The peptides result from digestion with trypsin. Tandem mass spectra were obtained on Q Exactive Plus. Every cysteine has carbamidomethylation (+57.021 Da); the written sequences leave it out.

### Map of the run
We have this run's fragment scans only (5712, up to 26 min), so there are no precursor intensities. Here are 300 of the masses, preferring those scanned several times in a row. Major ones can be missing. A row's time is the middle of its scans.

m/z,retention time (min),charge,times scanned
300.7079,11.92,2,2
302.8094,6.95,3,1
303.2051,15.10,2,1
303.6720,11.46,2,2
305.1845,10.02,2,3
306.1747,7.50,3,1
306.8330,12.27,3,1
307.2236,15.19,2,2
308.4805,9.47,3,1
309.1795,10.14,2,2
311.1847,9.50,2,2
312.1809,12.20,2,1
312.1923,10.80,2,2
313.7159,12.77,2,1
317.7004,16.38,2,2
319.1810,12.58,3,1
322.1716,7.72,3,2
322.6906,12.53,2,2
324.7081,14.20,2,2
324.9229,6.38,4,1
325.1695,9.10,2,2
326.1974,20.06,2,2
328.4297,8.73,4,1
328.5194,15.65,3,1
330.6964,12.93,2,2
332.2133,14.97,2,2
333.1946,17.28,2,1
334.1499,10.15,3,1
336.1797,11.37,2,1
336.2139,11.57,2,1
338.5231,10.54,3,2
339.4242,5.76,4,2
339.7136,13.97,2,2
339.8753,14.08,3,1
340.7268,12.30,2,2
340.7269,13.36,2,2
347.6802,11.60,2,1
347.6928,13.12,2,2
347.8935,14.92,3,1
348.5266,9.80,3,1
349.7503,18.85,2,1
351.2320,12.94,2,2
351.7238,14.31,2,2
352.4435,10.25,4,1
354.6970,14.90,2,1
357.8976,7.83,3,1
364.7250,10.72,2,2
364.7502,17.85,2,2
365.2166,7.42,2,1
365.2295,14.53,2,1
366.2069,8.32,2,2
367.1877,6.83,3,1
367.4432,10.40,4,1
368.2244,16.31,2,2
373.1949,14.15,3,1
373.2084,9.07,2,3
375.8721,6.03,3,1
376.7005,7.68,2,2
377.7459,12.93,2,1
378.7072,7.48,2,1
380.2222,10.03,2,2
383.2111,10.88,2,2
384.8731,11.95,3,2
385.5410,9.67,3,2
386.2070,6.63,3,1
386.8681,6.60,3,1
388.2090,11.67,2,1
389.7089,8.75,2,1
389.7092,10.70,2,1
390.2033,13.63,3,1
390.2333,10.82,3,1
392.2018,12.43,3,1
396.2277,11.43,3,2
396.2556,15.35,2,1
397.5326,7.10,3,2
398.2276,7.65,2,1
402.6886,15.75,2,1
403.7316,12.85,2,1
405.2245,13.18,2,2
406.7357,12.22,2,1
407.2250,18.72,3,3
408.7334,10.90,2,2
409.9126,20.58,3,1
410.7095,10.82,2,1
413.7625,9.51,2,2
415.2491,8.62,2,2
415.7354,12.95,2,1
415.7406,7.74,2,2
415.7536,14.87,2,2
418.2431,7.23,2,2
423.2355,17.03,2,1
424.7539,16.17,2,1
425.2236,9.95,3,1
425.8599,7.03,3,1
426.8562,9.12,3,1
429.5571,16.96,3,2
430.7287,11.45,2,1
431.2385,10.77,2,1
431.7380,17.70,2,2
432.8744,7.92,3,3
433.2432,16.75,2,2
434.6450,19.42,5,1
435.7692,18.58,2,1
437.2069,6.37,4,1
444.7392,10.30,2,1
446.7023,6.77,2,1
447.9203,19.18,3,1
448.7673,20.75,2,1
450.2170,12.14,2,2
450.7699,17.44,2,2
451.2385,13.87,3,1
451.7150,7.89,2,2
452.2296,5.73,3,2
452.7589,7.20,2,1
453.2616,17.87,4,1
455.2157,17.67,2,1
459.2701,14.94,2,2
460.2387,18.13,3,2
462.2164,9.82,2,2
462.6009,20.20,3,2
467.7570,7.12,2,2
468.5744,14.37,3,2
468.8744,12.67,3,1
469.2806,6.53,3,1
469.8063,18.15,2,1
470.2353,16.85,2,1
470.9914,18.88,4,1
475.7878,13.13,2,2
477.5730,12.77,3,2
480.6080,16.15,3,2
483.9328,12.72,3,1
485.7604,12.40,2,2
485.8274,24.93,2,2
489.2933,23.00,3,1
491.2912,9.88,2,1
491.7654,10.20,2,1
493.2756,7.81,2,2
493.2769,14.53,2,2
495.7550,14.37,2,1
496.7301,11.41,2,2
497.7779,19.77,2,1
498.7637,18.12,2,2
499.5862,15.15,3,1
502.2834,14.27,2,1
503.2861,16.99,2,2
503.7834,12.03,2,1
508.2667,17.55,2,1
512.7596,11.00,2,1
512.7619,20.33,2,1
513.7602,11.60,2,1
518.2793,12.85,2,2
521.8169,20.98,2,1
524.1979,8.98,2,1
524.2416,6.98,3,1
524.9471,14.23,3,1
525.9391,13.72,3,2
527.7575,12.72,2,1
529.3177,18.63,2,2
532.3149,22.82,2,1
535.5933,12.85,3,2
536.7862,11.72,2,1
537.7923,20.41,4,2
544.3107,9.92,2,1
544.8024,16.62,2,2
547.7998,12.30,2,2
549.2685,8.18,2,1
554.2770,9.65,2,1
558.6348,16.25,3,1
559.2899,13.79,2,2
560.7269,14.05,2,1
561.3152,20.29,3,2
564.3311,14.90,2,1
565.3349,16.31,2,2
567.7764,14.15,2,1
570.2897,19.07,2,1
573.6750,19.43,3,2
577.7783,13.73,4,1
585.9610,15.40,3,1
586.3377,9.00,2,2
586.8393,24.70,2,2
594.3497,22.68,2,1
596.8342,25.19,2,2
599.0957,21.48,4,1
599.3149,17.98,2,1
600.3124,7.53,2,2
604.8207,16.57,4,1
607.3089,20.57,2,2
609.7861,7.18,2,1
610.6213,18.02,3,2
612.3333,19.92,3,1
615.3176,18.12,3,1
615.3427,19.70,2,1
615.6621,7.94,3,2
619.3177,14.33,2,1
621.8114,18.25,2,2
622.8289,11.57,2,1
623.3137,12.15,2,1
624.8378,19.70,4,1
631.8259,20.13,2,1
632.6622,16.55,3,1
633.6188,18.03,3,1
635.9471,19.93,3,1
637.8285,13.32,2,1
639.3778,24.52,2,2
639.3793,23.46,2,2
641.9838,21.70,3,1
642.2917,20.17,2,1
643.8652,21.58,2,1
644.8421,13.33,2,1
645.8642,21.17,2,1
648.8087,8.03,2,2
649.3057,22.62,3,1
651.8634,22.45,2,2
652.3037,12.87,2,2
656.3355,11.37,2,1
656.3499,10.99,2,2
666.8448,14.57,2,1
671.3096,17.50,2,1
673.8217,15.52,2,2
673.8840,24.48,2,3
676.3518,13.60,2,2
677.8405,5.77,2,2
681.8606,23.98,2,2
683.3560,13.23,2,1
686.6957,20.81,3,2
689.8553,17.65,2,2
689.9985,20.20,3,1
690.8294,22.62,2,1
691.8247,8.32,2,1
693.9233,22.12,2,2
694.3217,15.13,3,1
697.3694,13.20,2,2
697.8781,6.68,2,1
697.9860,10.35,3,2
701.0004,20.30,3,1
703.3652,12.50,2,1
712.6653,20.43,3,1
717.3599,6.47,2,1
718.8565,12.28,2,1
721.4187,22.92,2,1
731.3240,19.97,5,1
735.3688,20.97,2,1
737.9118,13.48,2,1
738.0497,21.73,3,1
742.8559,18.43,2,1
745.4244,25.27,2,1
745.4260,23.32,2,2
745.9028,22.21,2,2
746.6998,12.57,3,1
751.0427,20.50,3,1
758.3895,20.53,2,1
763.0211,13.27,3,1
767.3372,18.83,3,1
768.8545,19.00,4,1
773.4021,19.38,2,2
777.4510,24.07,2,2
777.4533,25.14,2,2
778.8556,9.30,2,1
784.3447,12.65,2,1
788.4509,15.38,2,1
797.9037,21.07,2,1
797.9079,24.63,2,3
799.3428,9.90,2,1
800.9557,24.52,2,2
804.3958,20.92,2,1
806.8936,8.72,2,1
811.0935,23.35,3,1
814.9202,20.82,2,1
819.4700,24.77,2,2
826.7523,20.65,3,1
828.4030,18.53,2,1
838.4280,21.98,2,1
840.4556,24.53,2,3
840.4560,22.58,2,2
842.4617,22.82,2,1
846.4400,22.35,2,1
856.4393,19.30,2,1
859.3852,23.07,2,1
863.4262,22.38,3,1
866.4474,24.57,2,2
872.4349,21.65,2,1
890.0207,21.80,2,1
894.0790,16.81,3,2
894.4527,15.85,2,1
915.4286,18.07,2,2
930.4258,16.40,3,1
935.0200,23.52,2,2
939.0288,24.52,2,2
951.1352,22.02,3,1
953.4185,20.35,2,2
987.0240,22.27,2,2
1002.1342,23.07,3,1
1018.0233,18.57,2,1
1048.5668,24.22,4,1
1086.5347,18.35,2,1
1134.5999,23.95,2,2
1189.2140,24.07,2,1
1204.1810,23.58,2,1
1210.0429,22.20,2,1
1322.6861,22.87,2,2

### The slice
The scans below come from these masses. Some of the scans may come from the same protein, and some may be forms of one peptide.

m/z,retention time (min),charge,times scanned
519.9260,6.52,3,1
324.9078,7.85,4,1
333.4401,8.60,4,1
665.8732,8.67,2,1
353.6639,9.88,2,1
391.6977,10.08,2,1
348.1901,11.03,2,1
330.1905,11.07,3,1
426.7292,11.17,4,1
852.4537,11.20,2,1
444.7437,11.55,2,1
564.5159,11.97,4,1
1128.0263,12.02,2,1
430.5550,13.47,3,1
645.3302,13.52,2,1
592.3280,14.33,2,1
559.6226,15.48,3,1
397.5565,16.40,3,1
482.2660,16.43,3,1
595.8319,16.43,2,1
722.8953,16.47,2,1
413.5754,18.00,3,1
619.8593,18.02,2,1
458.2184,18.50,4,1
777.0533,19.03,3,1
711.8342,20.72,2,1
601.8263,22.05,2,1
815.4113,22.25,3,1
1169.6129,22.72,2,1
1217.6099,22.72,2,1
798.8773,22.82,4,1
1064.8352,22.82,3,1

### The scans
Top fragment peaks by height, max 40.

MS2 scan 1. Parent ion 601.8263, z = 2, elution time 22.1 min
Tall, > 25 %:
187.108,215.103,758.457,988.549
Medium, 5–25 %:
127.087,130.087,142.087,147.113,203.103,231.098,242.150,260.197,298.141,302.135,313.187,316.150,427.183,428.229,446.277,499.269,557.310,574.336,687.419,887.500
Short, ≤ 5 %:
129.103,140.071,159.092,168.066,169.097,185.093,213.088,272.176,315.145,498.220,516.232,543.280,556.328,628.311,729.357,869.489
Fragment assignments:
  187.108 a2+
  758.457 y6+
  988.549 y8+
  215.103 b2+
  231.098 int(TE)
  887.500 y7+
  446.277 y3+
  687.419 y5+
  203.103 int(TE-CO)
  147.113 y1+
  574.336 y4+
  302.135 int(TEA)
  298.141 b3-H2O+
  313.187 int(AIQ)
  316.150 b3+
  557.310 y4-NH3+
  130.087 y1-NH3+
  260.197 y2+
  428.229 int(IQW)
  499.269 int(AIQW)
  427.183 b4-H2O+
  242.150 int(IQ)
  213.088 int(TE-H2O)
  556.328 y4-H2O+
  315.145 int(QW)
  516.232 b5+
  129.103 y1-H2O+
  498.220 b5-H2O+
  869.489 y7-H2O+
  159.092 immonium W
Possible sequences:
1) DVTEAIQWIK (confidence 99%)

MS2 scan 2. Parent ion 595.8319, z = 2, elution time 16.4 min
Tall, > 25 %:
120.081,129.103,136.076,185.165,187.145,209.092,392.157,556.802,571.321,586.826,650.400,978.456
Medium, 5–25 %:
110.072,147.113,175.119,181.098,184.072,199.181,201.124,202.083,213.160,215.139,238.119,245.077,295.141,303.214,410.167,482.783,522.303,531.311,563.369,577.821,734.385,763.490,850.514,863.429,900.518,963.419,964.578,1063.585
Fragment assignments:
  586.826 prec-H2O++
  650.400 y5+
  129.103 y1-H2O+
  120.081 immonium F
  209.092 b2-H2O+
  763.490 y6+
  531.311 y10++
  563.369 y4+
  410.167 b5-H2O+
  147.113 y1+
  303.214 y2+
  522.303 y10-H2O++
  184.072 int(GGS-H2O)
  850.514 y7+
  202.083 int(GGS)
  482.783 y9++
Possible sequences:
1) EPGGSLSFLRK (confidence 99%)

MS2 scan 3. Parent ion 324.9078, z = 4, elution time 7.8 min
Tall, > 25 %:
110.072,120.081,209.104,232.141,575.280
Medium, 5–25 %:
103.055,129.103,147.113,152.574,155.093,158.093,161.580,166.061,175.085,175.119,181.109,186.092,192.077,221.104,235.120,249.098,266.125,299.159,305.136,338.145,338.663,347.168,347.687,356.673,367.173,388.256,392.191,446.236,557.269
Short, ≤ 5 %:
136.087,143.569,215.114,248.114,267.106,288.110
Fragment assignments:
  120.081 immonium F
  110.072 immonium H
  232.141 y2+
  209.104 int(AH)
  575.280 y5+
  347.168 y3+
  356.673 y6++
  266.125 b2+
  249.098 b2-NH3+
  367.173 b3+
  392.191 y7++
  446.236 y4+
  557.269 y5-H2O+
  181.109 int(AH-CO)
  175.119 y1+
  175.085 b3-H2O++
  158.093 y1-NH3+
  338.145 int(AHE)
  215.114 y2-NH3+
  248.114 b2-H2O+
Possible sequences:
1) HQTFAHEVDGR (confidence 99%)

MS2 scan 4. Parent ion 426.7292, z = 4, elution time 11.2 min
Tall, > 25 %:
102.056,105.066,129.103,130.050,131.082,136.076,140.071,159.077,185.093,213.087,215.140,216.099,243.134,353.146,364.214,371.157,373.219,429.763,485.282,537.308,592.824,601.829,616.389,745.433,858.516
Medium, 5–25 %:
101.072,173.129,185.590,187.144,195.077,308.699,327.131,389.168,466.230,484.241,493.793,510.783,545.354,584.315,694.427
Fragment assignments:
  537.308 y9++
  102.056 a1+
  429.763 y7++
  131.082 int(TG-CO)
  371.157 b4-H2O+
  216.099 int(SQ)
  485.282 y8-NH3++
  616.389 y5+
  592.824 y10-H2O++
  745.433 y6+
  159.077 int(TG)
  858.516 y7+
  129.103 y1-H2O+
  601.829 y10++
  373.219 y6++
  215.140 int(TL)
  364.214 y6-H2O++
  243.134 int(LE)
  213.087 b2-H2O+
  484.241 b5-H2O+
  187.144 int(TL-CO)
  308.699 y5++
  101.072 immonium Q
  545.354 y4+
  493.793 y8++
  389.168 b4+
Possible sequences:
1) ETGTLESQLEANKRK (confidence 99%)

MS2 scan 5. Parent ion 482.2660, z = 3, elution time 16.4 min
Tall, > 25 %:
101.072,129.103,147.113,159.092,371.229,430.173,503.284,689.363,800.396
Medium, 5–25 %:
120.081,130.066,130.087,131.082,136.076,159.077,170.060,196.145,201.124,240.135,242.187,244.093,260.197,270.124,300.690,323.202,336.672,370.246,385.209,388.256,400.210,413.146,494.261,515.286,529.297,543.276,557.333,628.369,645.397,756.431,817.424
Fragment assignments:
  689.363 y5+
  129.103 y1-H2O+
  159.092 immonium W
  503.284 y4+
  800.396 y6-NH3+
  101.072 immonium Q
  371.229 b3+
  147.113 y1+
  430.173 int(QWD)
  244.093 int(DQ)
  260.197 y2+
  388.256 y3+
  336.672 y5-NH3++
  242.187 b2+
  130.087 y1-NH3+
  159.077 int(SA)
  628.369 b6+
  400.210 y6-H2O++
  370.246 y3-H2O+
  131.082 int(SA-CO)
  557.333 b5+
  817.424 y6+
  756.431 b7+
Possible sequences:
1) IKEVSAQWDQLK (confidence 99%)

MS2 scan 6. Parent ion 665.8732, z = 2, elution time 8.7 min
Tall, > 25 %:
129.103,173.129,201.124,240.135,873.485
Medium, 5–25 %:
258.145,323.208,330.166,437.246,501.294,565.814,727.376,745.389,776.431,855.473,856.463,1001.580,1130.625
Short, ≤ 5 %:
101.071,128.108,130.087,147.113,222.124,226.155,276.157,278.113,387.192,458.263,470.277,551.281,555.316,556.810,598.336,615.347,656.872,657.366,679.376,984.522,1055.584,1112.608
Fragment assignments:
  873.485 y7+
  173.129 a2+
  129.103 y1-H2O+
  201.124 b2+
  1130.625 y9+
  258.145 y2-H2O+
  776.431 y6+
  1001.580 y8+
  501.294 y8++
  330.166 b3+
  855.473 y7-H2O+
  437.246 y7++
  323.208 int(KPP)
  727.376 int(PPKFQE)
  565.814 y9++
  856.463 y7-NH3+
  147.113 y1+
  551.281 y4+
  556.810 y9-H2O++
  1112.608 y9-H2O+
  276.157 y2+
  130.087 y1-NH3+
  101.071 immonium Q
  598.336 int(PPKFQ)
  615.347 y10++
  679.376 y5+
  226.155 int(KP)
  1055.584 b9+
  657.366 prec-NH3++
  656.872 prec-H2O++
  555.316 b5+
  387.192 y3-NH3+
  470.277 int(PPKF)
  458.263 b4+
Possible sequences:
1) TVEKPPKFQEK (confidence 99%)

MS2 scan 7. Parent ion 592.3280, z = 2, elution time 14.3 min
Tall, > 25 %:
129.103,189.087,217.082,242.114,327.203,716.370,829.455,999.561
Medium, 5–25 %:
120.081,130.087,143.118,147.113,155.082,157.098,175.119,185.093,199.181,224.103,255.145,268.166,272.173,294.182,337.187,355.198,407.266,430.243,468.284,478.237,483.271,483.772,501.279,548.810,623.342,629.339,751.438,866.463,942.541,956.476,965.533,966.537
Fragment assignments:
  829.455 y8+
  716.370 y7+
  242.114 b3+
  327.203 a4+
  999.561 y10+
  355.198 b4+
  157.098 a2+
  185.093 b2+
  501.279 y5+
  629.339 y6+
  548.810 y11++
  942.541 y9+
  155.082 int(PG)
  175.119 y1+
  430.243 y4+
  268.166 int(PGI)
  255.145 y2-NH3+
  224.103 b3-H2O+
  272.173 y2+
  483.271 y5-H2O+
  337.187 b4-H2O+
  468.284 b5+
Possible sequences:
1) SPGIISQASAPR (confidence 99%)

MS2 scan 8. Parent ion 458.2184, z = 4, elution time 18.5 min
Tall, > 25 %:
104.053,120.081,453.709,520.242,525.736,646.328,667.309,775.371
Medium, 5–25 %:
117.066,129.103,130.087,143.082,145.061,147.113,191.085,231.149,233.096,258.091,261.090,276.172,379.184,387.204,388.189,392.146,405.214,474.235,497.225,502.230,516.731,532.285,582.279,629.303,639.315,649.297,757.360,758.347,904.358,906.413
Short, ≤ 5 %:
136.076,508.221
Fragment assignments:
  525.736 y9++
  120.081 immonium F
  667.309 b5+
  104.053 immonium M
  520.242 b4+
  775.371 y6+
  646.328 y5+
  453.709 y7++
  129.103 y1-H2O+
  497.225 y8++
  516.731 y9-H2O++
  405.214 b3+
  582.279 y10++
  392.146 int(FED)
  758.347 y6-NH3+
  388.189 y6++
  906.413 y7+
  649.297 b5-H2O+
  147.113 y1+
  629.303 y5-NH3+
  639.315 a5+
  502.230 b4-H2O+
  532.285 y4+
  379.184 y6-H2O++
  757.360 y6-H2O+
  117.066 int(GS-CO)
  130.087 y1-NH3+
  261.090 int(ME)
  387.204 b3-H2O+
  145.061 int(GS)
  276.172 b2+
  233.096 int(ME-CO)
Possible sequences:
1) KFEDFLGSMENNRDK (confidence 99%)

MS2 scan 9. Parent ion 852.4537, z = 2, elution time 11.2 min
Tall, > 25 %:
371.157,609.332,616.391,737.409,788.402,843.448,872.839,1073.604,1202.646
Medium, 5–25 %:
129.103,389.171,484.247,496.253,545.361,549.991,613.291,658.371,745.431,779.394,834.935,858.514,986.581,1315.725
The same neutral mass as scan 4, in a different charge state and at about the same time. Recurring here: that scan's b4+, y4+, y5+, y6+ and y7+.
Fragment assignments:
  843.448 prec-H2O++
  1073.604 y9+
  1202.646 y10+
  616.391 y5+
  371.157 b4-H2O+
  737.409 y13++
  986.581 y8+
  1315.725 y11+
  745.431 y6+
  545.361 y4+
  779.394 b14++
  613.291 b6-H2O+
  658.371 y11++
  858.514 y7+
  484.247 b5-H2O+
  389.171 b4+
  129.103 y1-H2O+
Possible sequences:
1) ETGTLESQLEANKRK (confidence 99%)

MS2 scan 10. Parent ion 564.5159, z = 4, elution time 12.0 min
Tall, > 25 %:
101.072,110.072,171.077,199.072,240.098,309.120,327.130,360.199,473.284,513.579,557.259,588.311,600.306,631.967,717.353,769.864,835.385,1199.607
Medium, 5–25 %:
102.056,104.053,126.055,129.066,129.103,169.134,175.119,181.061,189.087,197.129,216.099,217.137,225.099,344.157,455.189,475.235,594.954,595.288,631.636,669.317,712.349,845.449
Fragment assignments:
  600.306 y10++
  473.284 y4+
  557.259 y14+++
  101.072 immonium Q
  588.311 y5+
  360.199 y3+
  327.130 b3-H2O+
  717.353 y6+
  110.072 immonium H
  1199.607 y10+
  835.385 y14++
  199.072 b2-H2O+
  513.579 y13+++
  455.189 b4-H2O+
  225.099 int(SH)
  595.288 y15+++ isotope
  475.235 y12+++
  344.157 int(SQQ)
  104.053 immonium M
  594.954 y15+++
  712.349 y12++
  102.056 a1+
  216.099 int(SQ)
  845.449 y7+
  175.119 y1+
  189.087 a2+
Possible sequences:
1) ESQQLMDSHPEQKEDIGQR (confidence 99%)

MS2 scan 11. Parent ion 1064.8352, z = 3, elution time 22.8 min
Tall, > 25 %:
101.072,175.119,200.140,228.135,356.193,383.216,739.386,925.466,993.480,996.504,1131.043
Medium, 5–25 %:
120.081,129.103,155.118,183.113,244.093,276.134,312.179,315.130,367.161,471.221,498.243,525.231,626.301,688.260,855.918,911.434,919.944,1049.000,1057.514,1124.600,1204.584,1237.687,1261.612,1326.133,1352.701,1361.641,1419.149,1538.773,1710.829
Fragment assignments:
  200.140 a2+
  996.504 y8+
  383.216 y3+
  228.135 b2+
  925.466 y7+
  993.480 y17++
  1131.043 y19++
  101.072 immonium Q
  739.386 y6+
  356.193 b3+
  175.119 y1+
  120.081 immonium F
  1237.687 y10+
  626.301 y5+
  244.093 int(QD)
  1204.584 y20++
  1049.000 y18-NH3++
  855.918 y15++
  498.243 y4+
  1057.514 y18++
  315.130 int(QDA)
  1419.149 y24++
  471.221 b4+
  1124.600 y9+
  1538.773 y13+
  911.434 y16-NH3++
  276.134 int(FQ)
  1361.641 y23++
  1352.701 y11+
  1710.829 y15+
  919.944 y16++
  312.179 y2+
  525.231 b5-NH3+
Possible sequences:
1) NLQDAENFFQFQGDADDLKAWLQDAHR (confidence 99%)

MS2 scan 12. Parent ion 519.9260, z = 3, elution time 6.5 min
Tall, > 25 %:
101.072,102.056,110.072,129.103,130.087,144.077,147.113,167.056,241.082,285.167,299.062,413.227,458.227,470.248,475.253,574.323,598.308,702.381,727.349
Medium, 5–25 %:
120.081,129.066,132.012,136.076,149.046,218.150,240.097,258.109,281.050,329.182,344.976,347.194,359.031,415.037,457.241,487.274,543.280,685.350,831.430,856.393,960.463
Fragment assignments:
  129.103 y1-H2O+
  102.056 immonium E
  598.308 b5+
  147.113 y1+
  574.323 y5+
  413.227 b3+
  285.167 b2+
  727.349 b6+
  475.253 y4+
  470.248 b4+
  702.381 y6+
  101.072 immonium Q
  458.227 y4-NH3+
  130.087 y1-NH3+
  218.150 y2+
  685.350 y6-NH3+
  240.097 int(QE-H2O)
  347.194 y3+
  856.393 b7+
  960.463 y8+
  831.430 y7+
  329.182 y3-H2O+
  258.109 int(QE)
  457.241 y4-H2O+
Possible sequences:
1) RQQGQEEQVQEAK (confidence 99%)

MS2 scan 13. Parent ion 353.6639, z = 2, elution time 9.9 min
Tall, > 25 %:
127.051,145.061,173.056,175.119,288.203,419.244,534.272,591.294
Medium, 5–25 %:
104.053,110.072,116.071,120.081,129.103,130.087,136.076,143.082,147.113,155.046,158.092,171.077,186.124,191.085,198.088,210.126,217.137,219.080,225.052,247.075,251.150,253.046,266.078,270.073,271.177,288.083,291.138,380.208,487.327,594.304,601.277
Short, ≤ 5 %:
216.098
Fragment assignments:
  129.103 y1-H2O+
  143.082 b2+
  147.113 y1+
  130.087 y1-NH3+
  186.124 y2-H2O+
Possible sequences:
1) AAECAGK (confidence 35%)
2) DGSGGWK (confidence 10%)
The fragments do not clearly separate these candidates.

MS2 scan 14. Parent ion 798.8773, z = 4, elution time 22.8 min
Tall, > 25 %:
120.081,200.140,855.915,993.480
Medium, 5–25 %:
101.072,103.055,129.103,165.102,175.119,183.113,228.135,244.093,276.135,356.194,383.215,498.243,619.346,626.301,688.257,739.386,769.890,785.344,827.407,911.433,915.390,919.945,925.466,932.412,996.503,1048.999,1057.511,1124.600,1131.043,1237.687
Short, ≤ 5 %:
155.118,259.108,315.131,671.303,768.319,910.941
Same neutral mass as scan 11, at another charge and at about the same time. Shared peaks include that scan's y8+, y9+, y10+, y15++, y16++, y17++, y18++ and y19++.
Fragment assignments:
  120.081 immonium F
  855.915 y15++
  200.140 a2+
  993.480 y17++
  996.503 y8+
  911.433 y16-NH3++
  276.135 int(FQ)
  925.466 y7+
  383.215 y3+
  101.072 immonium Q
  932.412 b8+
  739.386 y6+
  1048.999 y18-NH3++
  626.301 y5+
  175.119 y1+
  228.135 b2+
  915.390 b8-NH3+
  769.890 y13++
  1124.600 y9+
  919.945 y16++
  785.344 b7+
  244.093 int(QD)
  356.194 b3+
  1131.043 y19++
  619.346 y10++
  1057.511 y18++
  1237.687 y10+
  827.407 y14++
  498.243 y4+
  315.131 int(QDA)
  671.303 b6+
  910.941 y16-H2O++
  768.319 b7-NH3+
Possible sequences:
1) NLQDAENFFQFQGDADDLKAWLQDAHR (confidence 99%)

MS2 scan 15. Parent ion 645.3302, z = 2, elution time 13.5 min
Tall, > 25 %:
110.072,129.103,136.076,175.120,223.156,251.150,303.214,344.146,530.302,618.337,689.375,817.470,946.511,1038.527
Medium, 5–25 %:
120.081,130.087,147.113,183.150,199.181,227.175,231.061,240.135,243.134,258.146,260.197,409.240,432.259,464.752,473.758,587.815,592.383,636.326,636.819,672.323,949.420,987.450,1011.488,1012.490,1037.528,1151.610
Fragment assignments:
  689.375 y5+
  817.470 y6+
  618.337 y4+
  303.214 y2+
  175.120 y1+
  530.302 y8++
  946.511 y7+
  344.146 b3+
  240.135 int(EK-H2O)
  231.061 b2+
  636.326 prec-H2O++
  587.815 y9++
  636.819 prec-NH3++
  672.323 b6+
  432.259 y3+
  409.240 y6++
  243.134 int(LE)
  473.758 y7++
  464.752 y7-H2O++
  258.146 int(EK)
  987.450 b8+
Possible sequences:
1) DDLEKAWEKR (confidence 99%)

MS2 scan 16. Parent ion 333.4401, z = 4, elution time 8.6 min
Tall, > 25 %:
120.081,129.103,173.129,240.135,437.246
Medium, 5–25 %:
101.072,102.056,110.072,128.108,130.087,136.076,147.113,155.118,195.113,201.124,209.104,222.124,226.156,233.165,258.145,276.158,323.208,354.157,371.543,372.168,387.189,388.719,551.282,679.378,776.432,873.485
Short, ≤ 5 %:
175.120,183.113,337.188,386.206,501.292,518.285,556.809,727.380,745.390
The same neutral mass as scan 6, in a different charge state and at about the same time. Shared peaks include that scan's y1+, y2+, y4+, y5+, y6+, y7+, y7++ and y8++.
Fragment assignments:
  129.103 y1-H2O+
  437.246 y7++
  173.129 a2+
  120.081 immonium F
  388.719 y6++
  776.432 y6+
  147.113 y1+
  873.485 y7+
  551.282 y4+
  130.087 y1-NH3+
  201.124 b2+
  387.189 y3-NH3+
  258.145 y2-H2O+
  679.378 y5+
  323.208 int(KPP)
  276.158 y2+
  101.072 immonium Q
  226.156 int(KP)
  102.056 immonium E
  195.113 int(PP)
  501.292 y8++
  727.380 int(PPKFQE)
  183.113 b2-H2O+
  556.809 y9-H2O++
  386.206 y3-H2O+
Possible sequences:
1) TVEKPPKFQEK (confidence 99%)

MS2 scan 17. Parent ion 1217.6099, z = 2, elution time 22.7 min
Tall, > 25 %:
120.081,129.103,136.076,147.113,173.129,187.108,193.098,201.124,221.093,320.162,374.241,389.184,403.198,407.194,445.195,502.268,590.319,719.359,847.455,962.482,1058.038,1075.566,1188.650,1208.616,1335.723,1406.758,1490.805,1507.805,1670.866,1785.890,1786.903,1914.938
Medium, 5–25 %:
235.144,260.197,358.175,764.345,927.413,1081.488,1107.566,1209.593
Fragment assignments:
  221.093 b2+
  136.076 immonium Y
  962.482 y8+
  1335.723 y11+
  1507.805 y13+
  847.455 y7+
  1188.650 y10+
  1406.758 y12+
  1075.566 y9+
  193.098 a2+
  590.319 y5+
  389.184 b4-H2O+
  320.162 b3+
  407.194 b4+
  1786.903 y15+ isotope
  120.081 immonium F
  1058.038 y18++
  1914.938 y16+
  1785.890 y15+
  129.103 y1-H2O+
  147.113 y1+
  374.241 y3+
  719.359 y6+
  1670.866 y14+
  173.129 int(SL-CO)
  201.124 int(SL)
  502.268 b5-H2O+
  187.108 int(VS)
  445.195 int(SLED)
  260.197 y2+
  927.413 b8+
  764.345 b7+
  1107.566 y19++
  1081.488 b10-H2O+
Possible sequences:
1) GYVSLEDYTAFLIDKESENIK (confidence 99%)

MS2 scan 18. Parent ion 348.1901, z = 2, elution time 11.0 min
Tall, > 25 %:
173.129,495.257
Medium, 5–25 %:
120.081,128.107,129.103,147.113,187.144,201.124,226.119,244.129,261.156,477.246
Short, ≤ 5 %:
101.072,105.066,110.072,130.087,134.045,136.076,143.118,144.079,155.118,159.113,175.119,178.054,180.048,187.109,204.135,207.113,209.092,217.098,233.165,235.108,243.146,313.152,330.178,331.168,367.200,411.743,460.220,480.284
Fragment assignments:
  173.129 a2+
  495.257 y5+
  129.103 y1-H2O+
  147.113 y1+
  201.124 b2+
  130.087 y1-NH3+
  136.076 immonium Y
  204.135 y2+
  367.200 y3+
  187.109 y2-NH3+
Possible sequences:
1) TVAGYGK (confidence 60%)

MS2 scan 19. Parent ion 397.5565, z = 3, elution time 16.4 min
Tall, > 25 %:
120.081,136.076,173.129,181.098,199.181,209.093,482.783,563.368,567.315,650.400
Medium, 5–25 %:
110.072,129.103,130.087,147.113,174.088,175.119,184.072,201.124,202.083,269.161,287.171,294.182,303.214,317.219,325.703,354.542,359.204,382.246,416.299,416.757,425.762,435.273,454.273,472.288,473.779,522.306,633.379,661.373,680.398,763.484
Same neutral mass as scan 2, at another charge and at about the same time. Shared peaks include that scan's y1+, y2+, y4+, y5+, y6+ and y9++.
Fragment assignments:
  209.093 b2-H2O+
  650.400 y5+
  482.783 y9++
  563.368 y4+
  173.129 int(SL-CO)
  120.081 immonium F
  202.083 int(GGS)
  416.299 y3+
  522.306 y10-H2O++
  354.542 y10+++
  325.703 y5++
  147.113 y1+
  382.246 y6++
  201.124 int(SL)
  763.484 y6+
  129.103 y1-H2O+
  425.762 y7++
  473.779 y9-H2O++
  303.214 y2+
  454.273 y8++
  184.072 int(GGS-H2O)
  130.087 y1-NH3+
  633.379 y5-NH3+
  416.757 y7-H2O++
Possible sequences:
1) EPGGSLSFLRK (confidence 99%)

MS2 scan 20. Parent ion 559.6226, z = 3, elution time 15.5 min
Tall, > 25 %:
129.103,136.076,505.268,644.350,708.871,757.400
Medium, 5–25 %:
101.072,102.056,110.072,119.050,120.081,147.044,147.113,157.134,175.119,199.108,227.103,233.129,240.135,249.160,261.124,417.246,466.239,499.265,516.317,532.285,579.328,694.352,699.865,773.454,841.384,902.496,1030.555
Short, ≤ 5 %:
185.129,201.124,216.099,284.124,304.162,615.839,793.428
Fragment assignments:
  136.076 immonium Y
  505.268 y13+++
  708.871 y12++
  644.350 y11++
  757.400 y13++
  175.119 y1+
  516.317 y4+
  699.865 y12-H2O++
  902.496 y7+
  199.108 int(PE-CO)
  773.454 y6+
  233.129 a2+
  417.246 y3+
  227.103 int(PE)
  1030.555 y8+
  261.124 b2+
  101.072 immonium Q
  102.056 immonium E
  615.839 y10++
  201.124 int(SL)
  284.124 int(PEG)
  304.162 y2+
Possible sequences:
1) YPEGSLQEKEVLER (confidence 99%)

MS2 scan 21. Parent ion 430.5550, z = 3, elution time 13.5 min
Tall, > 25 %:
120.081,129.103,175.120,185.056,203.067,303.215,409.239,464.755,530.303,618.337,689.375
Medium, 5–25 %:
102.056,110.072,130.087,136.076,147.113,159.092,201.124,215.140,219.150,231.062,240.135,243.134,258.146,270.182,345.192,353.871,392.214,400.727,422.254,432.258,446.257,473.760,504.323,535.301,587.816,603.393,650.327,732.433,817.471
Same neutral mass as scan 15, in a different charge state and at about the same time. Recurring here: that scan's y3+, y4+, y5+, y6+, y6++, y7++, y8++ and y9++.
Fragment assignments:
  689.375 y5+
  530.303 y8++
  203.067 a2+
  303.215 y2+
  618.337 y4+
  464.755 y7-H2O++
  409.239 y6++
  175.120 y1+
  473.760 y7++
  231.062 b2+
  240.135 int(EK-H2O)
  432.258 y3+
  817.471 y6+
  215.140 int(LE-CO)
  587.816 y9++
  159.092 immonium W
  353.871 y8+++
  102.056 immonium E
  243.134 int(LE)
  345.192 y5++
  392.214 y9+++
  400.727 y6-NH3++
  258.146 int(EK)
Possible sequences:
1) DDLEKAWEKR (confidence 99%)

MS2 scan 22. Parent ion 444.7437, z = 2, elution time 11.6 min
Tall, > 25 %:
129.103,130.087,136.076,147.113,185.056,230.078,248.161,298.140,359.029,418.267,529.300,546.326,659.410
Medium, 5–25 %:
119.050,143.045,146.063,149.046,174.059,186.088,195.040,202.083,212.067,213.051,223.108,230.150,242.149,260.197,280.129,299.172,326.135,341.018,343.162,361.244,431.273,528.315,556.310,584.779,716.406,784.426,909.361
Fragment assignments:
  230.078 b2+
  418.267 y4+
  248.161 y2+
  147.113 y1+
  529.300 y5-NH3+
  546.326 y5+
  129.103 y1-H2O+
  659.410 y6+
  130.087 y1-NH3+
  212.067 b2-H2O+
  299.172 int(IQG)
  213.051 b2-NH3+
  202.083 a2+
  528.315 y5-H2O+
  343.162 b3+
  230.150 y2-H2O+
  326.135 b3-NH3+
  242.149 int(IQ)
  186.088 int(QG)
  361.244 y3+
Possible sequences:
1) DNIQGITK (confidence 90%)

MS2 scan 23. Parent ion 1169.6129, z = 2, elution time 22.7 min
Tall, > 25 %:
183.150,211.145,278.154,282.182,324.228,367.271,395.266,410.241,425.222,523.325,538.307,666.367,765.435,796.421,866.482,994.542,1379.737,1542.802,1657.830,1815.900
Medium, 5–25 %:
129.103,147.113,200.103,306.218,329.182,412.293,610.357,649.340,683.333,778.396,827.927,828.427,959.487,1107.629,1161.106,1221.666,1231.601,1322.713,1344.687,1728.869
Fragment assignments:
  211.145 b2+
  282.182 int(PLA)
  183.150 a2+
  410.241 int(PLAQ)
  666.367 y5+
  425.222 y3+
  1379.737 y12+
  523.325 b5+
  395.266 b4+
  796.421 b8+
  538.307 y4+
  866.482 y7+
  324.228 b3+
  278.154 y2+
  1542.802 y13+
  1815.900 y16+
  1657.830 y14+
  994.542 y8+
  765.435 y6+
  367.271 a4+
  147.113 y1+
  649.340 y5-NH3+
  1728.869 y15+
  1221.666 y10+
  1107.629 y9+
  610.357 b6+
  1161.106 prec-NH3++
  959.487 b9+
  200.103 int(AQ)
  1231.601 b12+
  306.218 b3-H2O+
  129.103 y1-H2O+
  1344.687 b13+
  329.182 int(TNL)
  1322.713 y11+
Possible sequences:
1) LPLAQSADYGTNLQTVQLFMK (confidence 99%)

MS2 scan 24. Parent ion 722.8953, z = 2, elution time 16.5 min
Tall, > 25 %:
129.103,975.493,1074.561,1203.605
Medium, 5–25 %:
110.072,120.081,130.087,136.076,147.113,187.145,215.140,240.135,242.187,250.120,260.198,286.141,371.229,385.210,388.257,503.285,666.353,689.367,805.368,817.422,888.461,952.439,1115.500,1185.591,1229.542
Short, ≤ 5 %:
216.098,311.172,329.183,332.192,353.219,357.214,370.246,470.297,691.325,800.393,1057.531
Same neutral mass as scan 5, at another charge and at about the same time. Recurring here: scan 5's b2+, b3+, y1+, y2+, y3+, y4+, y5+ and y6+.
Fragment assignments:
  129.103 y1-H2O+
  1203.605 y10+
  975.493 y8+
  1074.561 y9+
  371.229 b3+
  666.353 y11++
  242.187 b2+
  888.461 y7+
  1185.591 b10+
  689.367 y5+
  147.113 y1+
  388.257 y3+
  503.285 y4+
  817.422 y6+
  130.087 y1-NH3+
  260.198 y2+
  357.214 int(KEV)
  470.297 b4+
  1057.531 b9+
  353.219 b3-H2O+
  370.246 y3-H2O+
  800.393 y6-NH3+
Possible sequences:
1) IKEVSAQWDQLK (confidence 99%)

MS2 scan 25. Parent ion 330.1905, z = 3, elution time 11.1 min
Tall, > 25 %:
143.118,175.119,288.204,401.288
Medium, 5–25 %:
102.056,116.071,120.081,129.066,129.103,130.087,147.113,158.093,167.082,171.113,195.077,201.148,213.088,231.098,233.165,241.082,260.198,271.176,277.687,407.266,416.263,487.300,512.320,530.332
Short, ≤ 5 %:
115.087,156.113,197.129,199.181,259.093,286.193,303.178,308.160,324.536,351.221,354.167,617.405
Fragment assignments:
  129.103 y1-H2O+
  147.113 y1+
  120.081 immonium F
  130.087 y1-NH3+
  407.266 y3+
  260.198 y2+
  617.405 y5+
Possible sequences:
1) QWGPIFLK (confidence 75%)
2) TQIDELLR at M+1 (confidence 10%)
The fragments do not clearly separate these candidates.

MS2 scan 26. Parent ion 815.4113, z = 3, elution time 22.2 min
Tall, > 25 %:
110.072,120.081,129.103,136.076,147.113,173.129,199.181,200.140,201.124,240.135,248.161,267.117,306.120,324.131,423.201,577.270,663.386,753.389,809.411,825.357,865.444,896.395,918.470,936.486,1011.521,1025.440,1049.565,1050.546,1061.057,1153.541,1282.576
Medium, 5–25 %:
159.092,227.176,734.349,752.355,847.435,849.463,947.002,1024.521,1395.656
Fragment assignments:
  129.103 y1-H2O+
  324.131 b3+
  809.411 prec-H2O+++
  936.486 b9+
  110.072 immonium H
  1025.440 y9+
  1011.521 y18++
  896.395 y8+
  199.181 int(LL-CO)
  753.389 y20+++
  1061.057 y19++
  173.129 int(TV-CO)
  1153.541 y10+
  147.113 y1+
  825.357 y7+
  1282.576 y11+
  201.124 int(TV)
  1049.565 b10+
  423.201 b4+
  248.161 y2+
  918.470 b9-H2O+
  865.444 b8+
  306.120 b3-H2O+
  577.270 y10++
  227.176 int(LL)
  734.349 b7-H2O+
  1395.656 y12+
  752.355 b7+
  847.435 b8-H2O+
  947.002 y17++
  1024.521 b19-H2O++
Possible sequences:
1) EGHVETVLALLEKEASQACMTK (confidence 99%)

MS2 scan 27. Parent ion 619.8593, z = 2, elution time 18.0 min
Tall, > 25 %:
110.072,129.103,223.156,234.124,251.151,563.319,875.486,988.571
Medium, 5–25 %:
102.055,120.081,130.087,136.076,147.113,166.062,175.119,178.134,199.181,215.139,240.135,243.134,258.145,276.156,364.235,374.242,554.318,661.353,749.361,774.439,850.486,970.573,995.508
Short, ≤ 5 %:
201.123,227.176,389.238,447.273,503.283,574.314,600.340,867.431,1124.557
Fragment assignments:
  251.151 b2+
  988.571 y9+
  875.486 y8+
  129.103 y1-H2O+
  563.319 y10++
  223.156 a2+
  110.072 immonium H
  364.235 b3+
  147.113 y1+
  661.353 y6+
  215.139 int(LT)
  258.145 y2-H2O+
  130.087 y1-NH3+
  774.439 y7+
  243.134 int(LE)
  276.156 y2+
  850.486 b8+
  554.318 y10-H2O++
  102.055 immonium E
  503.283 y4+
  574.314 y5+
  389.238 y3+
  201.123 int(LS)
  447.273 b4-H2O+
Possible sequences:
1) LHLTLSANLEK (confidence 99%)

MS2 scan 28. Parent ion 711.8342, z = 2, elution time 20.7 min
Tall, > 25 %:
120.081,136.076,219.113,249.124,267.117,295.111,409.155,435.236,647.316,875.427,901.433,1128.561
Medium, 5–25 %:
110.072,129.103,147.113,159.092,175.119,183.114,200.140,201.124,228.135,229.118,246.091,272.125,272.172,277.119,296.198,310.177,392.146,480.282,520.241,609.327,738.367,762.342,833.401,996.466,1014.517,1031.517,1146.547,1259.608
Fragment assignments:
  647.316 y5+
  136.076 immonium Y
  120.081 immonium F
  875.427 y7+
  249.124 a2+
  435.236 y3+
  1146.547 y10+
  277.119 b2+
  762.342 y6+
  201.124 int(LD-CO)
  272.172 y2+
  272.125 int(DGV)
  1031.517 y9+
  392.146 b3+
  175.119 y1+
  229.118 int(LD)
Possible sequences:
1) FEDGVLDPDYPR (confidence 95%)
Further peaks fit a co-eluting peptide: YMNIYEEGLYK/2 at m/z 711.83, with y1+ 147.113, b2+ 295.111, y2+ 310.177, b3+ 409.155, y4+ 480.282, y5+ 609.327, y6+ 738.367, y7+ 901.433, y8+ 1014.517, y9+ 1128.561, y10+ 1259.608

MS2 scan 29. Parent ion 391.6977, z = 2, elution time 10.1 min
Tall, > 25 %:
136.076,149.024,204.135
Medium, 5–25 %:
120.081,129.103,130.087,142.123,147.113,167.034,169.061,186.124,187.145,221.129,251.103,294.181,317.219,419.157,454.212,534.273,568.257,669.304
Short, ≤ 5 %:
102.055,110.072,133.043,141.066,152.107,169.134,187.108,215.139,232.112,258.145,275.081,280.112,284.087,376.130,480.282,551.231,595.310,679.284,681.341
Fragment assignments:
  129.103 y1-H2O+
  147.113 y1+
  130.087 y1-NH3+
  120.081 immonium F
  294.181 y2+
  141.066 b2-H2O+
  681.341 y6+
Possible sequences:
1) TGGSWFK (confidence 70%)

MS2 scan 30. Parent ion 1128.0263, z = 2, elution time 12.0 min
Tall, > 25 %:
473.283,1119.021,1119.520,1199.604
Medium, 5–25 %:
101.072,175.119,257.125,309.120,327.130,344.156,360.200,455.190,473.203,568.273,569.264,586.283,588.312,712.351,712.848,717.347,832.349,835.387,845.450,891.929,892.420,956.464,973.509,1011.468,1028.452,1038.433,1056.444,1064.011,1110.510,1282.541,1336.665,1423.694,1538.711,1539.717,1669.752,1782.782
The same neutral mass as scan 10, in a different charge state and at about the same time. The peaks in common include that scan's y1+, y3+, y4+, y5+, y7+, y10+, y12++ and y14++.
Fragment assignments:
  1199.604 y10+
  1119.520 prec-NH3++
  473.283 y4+
  1119.021 prec-H2O++
  1423.694 y12+
  1056.444 b9+
  588.312 y5+
  360.200 y3+
  455.190 b4-H2O+
  1038.433 b9-H2O+
  586.283 b5+
  175.119 y1+
  1336.665 y11+
  568.273 b5-H2O+
  473.203 b4+
  1028.452 a9+
  327.130 b3-H2O+
  1669.752 y14+
  973.509 y8+
  845.450 y7+
  832.349 b7+
  101.072 immonium Q
  344.156 int(SQQ)
  712.848 y12++ isotope
  257.125 int(QQ)
  835.387 y14++
  891.929 y15++
  712.351 y12++
  1011.468 y17-NH3++
  1282.541 b11+
Possible sequences:
1) ESQQLMDSHPEQKEDIGQR (confidence 99%)

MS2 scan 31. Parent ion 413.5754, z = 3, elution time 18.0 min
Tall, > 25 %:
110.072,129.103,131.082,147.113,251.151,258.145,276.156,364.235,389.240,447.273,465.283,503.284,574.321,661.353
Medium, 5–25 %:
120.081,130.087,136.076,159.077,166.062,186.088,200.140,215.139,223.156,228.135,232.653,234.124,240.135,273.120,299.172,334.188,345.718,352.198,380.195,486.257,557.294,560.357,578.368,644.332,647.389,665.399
Same neutral mass as scan 27, in a different charge state and at about the same time. Shared peaks include scan 27's b2+, b3+, y1+, y2+, y3+, y4+, y5+ and y6+.
Fragment assignments:
  251.151 b2+
  661.353 y6+
  465.283 b4+
  503.284 y4+
  364.235 b3+
  447.273 b4-H2O+
  574.321 y5+
  147.113 y1+
  129.103 y1-H2O+
  258.145 y2-H2O+
  276.156 y2+
  110.072 immonium H
  389.240 y3+
  131.082 int(SA-CO)
  560.357 b5-H2O+
  486.257 y4-NH3+
  130.087 y1-NH3+
  647.389 b6-H2O+
  578.368 b5+
  223.156 a2+
  186.088 int(AN)
  228.135 int(NL)
  273.120 int(SAN)
  159.077 int(SA)
  200.140 int(NL-CO)
  215.139 int(LT)
  352.198 int(HLT)
  644.332 y6-NH3+
  334.188 int(HLT-H2O)
  299.172 int(ANL)
  665.399 b6+
  557.294 y5-NH3+
Possible sequences:
1) LHLTLSANLEK (confidence 99%)

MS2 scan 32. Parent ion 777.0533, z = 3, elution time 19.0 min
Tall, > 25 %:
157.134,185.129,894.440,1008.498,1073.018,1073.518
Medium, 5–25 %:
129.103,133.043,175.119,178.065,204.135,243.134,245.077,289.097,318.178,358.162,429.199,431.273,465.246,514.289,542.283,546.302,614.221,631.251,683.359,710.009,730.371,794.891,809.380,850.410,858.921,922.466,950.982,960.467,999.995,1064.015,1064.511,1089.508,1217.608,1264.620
Fragment assignments:
  157.134 a2+
  185.129 b2+
  1073.518 y17++ isotope
  894.440 y14++
  1073.018 y17++
  1008.498 y16++
  429.199 b4+
  431.273 y3+
  175.119 y1+
  950.982 y15++
  850.410 y13-NH3++
  858.921 y13++
  1064.511 y17-NH3++
  683.359 y5+
  358.162 int(LED)
  1089.508 y8+
  960.467 y7+
  794.891 y12++
  546.302 y4+
  245.077 int(ED)
  1064.015 y17-H2O++
  1217.608 y9+
  730.371 y11++
  514.289 a5+
  542.283 b5+
  243.134 int(LE)
Possible sequences:
1) ALEDLAQELEKENYHDQKR (confidence 99%)

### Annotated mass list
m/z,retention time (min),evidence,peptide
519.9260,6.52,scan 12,RQQGQEEQVQEAK
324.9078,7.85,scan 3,HQTFAHEVDGR
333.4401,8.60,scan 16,TVEKPPKFQEK
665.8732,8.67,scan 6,TVEKPPKFQEK
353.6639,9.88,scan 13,AAECAGK (only a guess)
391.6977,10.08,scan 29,TGGSWFK (uncertain)
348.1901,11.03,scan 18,TVAGYGK (uncertain)
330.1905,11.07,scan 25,QWGPIFLK (uncertain)
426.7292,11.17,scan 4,ETGTLESQLEANKRK
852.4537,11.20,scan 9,ETGTLESQLEANKRK
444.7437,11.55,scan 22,DNIQGITK
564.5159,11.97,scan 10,ESQQLMDSHPEQKEDIGQR
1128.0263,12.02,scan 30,ESQQLMDSHPEQKEDIGQR
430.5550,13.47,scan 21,DDLEKAWEKR
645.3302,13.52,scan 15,DDLEKAWEKR
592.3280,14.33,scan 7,SPGIISQASAPR
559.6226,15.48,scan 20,YPEGSLQEKEVLER
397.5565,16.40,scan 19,EPGGSLSFLRK
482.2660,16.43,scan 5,IKEVSAQWDQLK
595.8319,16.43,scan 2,EPGGSLSFLRK
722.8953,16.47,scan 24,IKEVSAQWDQLK
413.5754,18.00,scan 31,LHLTLSANLEK
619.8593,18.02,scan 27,LHLTLSANLEK
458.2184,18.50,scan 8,KFEDFLGSMENNRDK
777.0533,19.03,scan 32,ALEDLAQELEKENYHDQKR
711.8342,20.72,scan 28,FEDGVLDPDYPR
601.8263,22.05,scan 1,DVTEAIQWIK
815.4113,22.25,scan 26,EGHVETVLALLEKEASQACMTK
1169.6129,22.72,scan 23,LPLAQSADYGTNLQTVQLFMK
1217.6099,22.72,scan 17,GYVSLEDYTAFLIDKESENIK
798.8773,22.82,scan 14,NLQDAENFFQFQGDADDLKAWLQDAHR
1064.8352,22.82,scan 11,NLQDAENFFQFQGDADDLKAWLQDAHR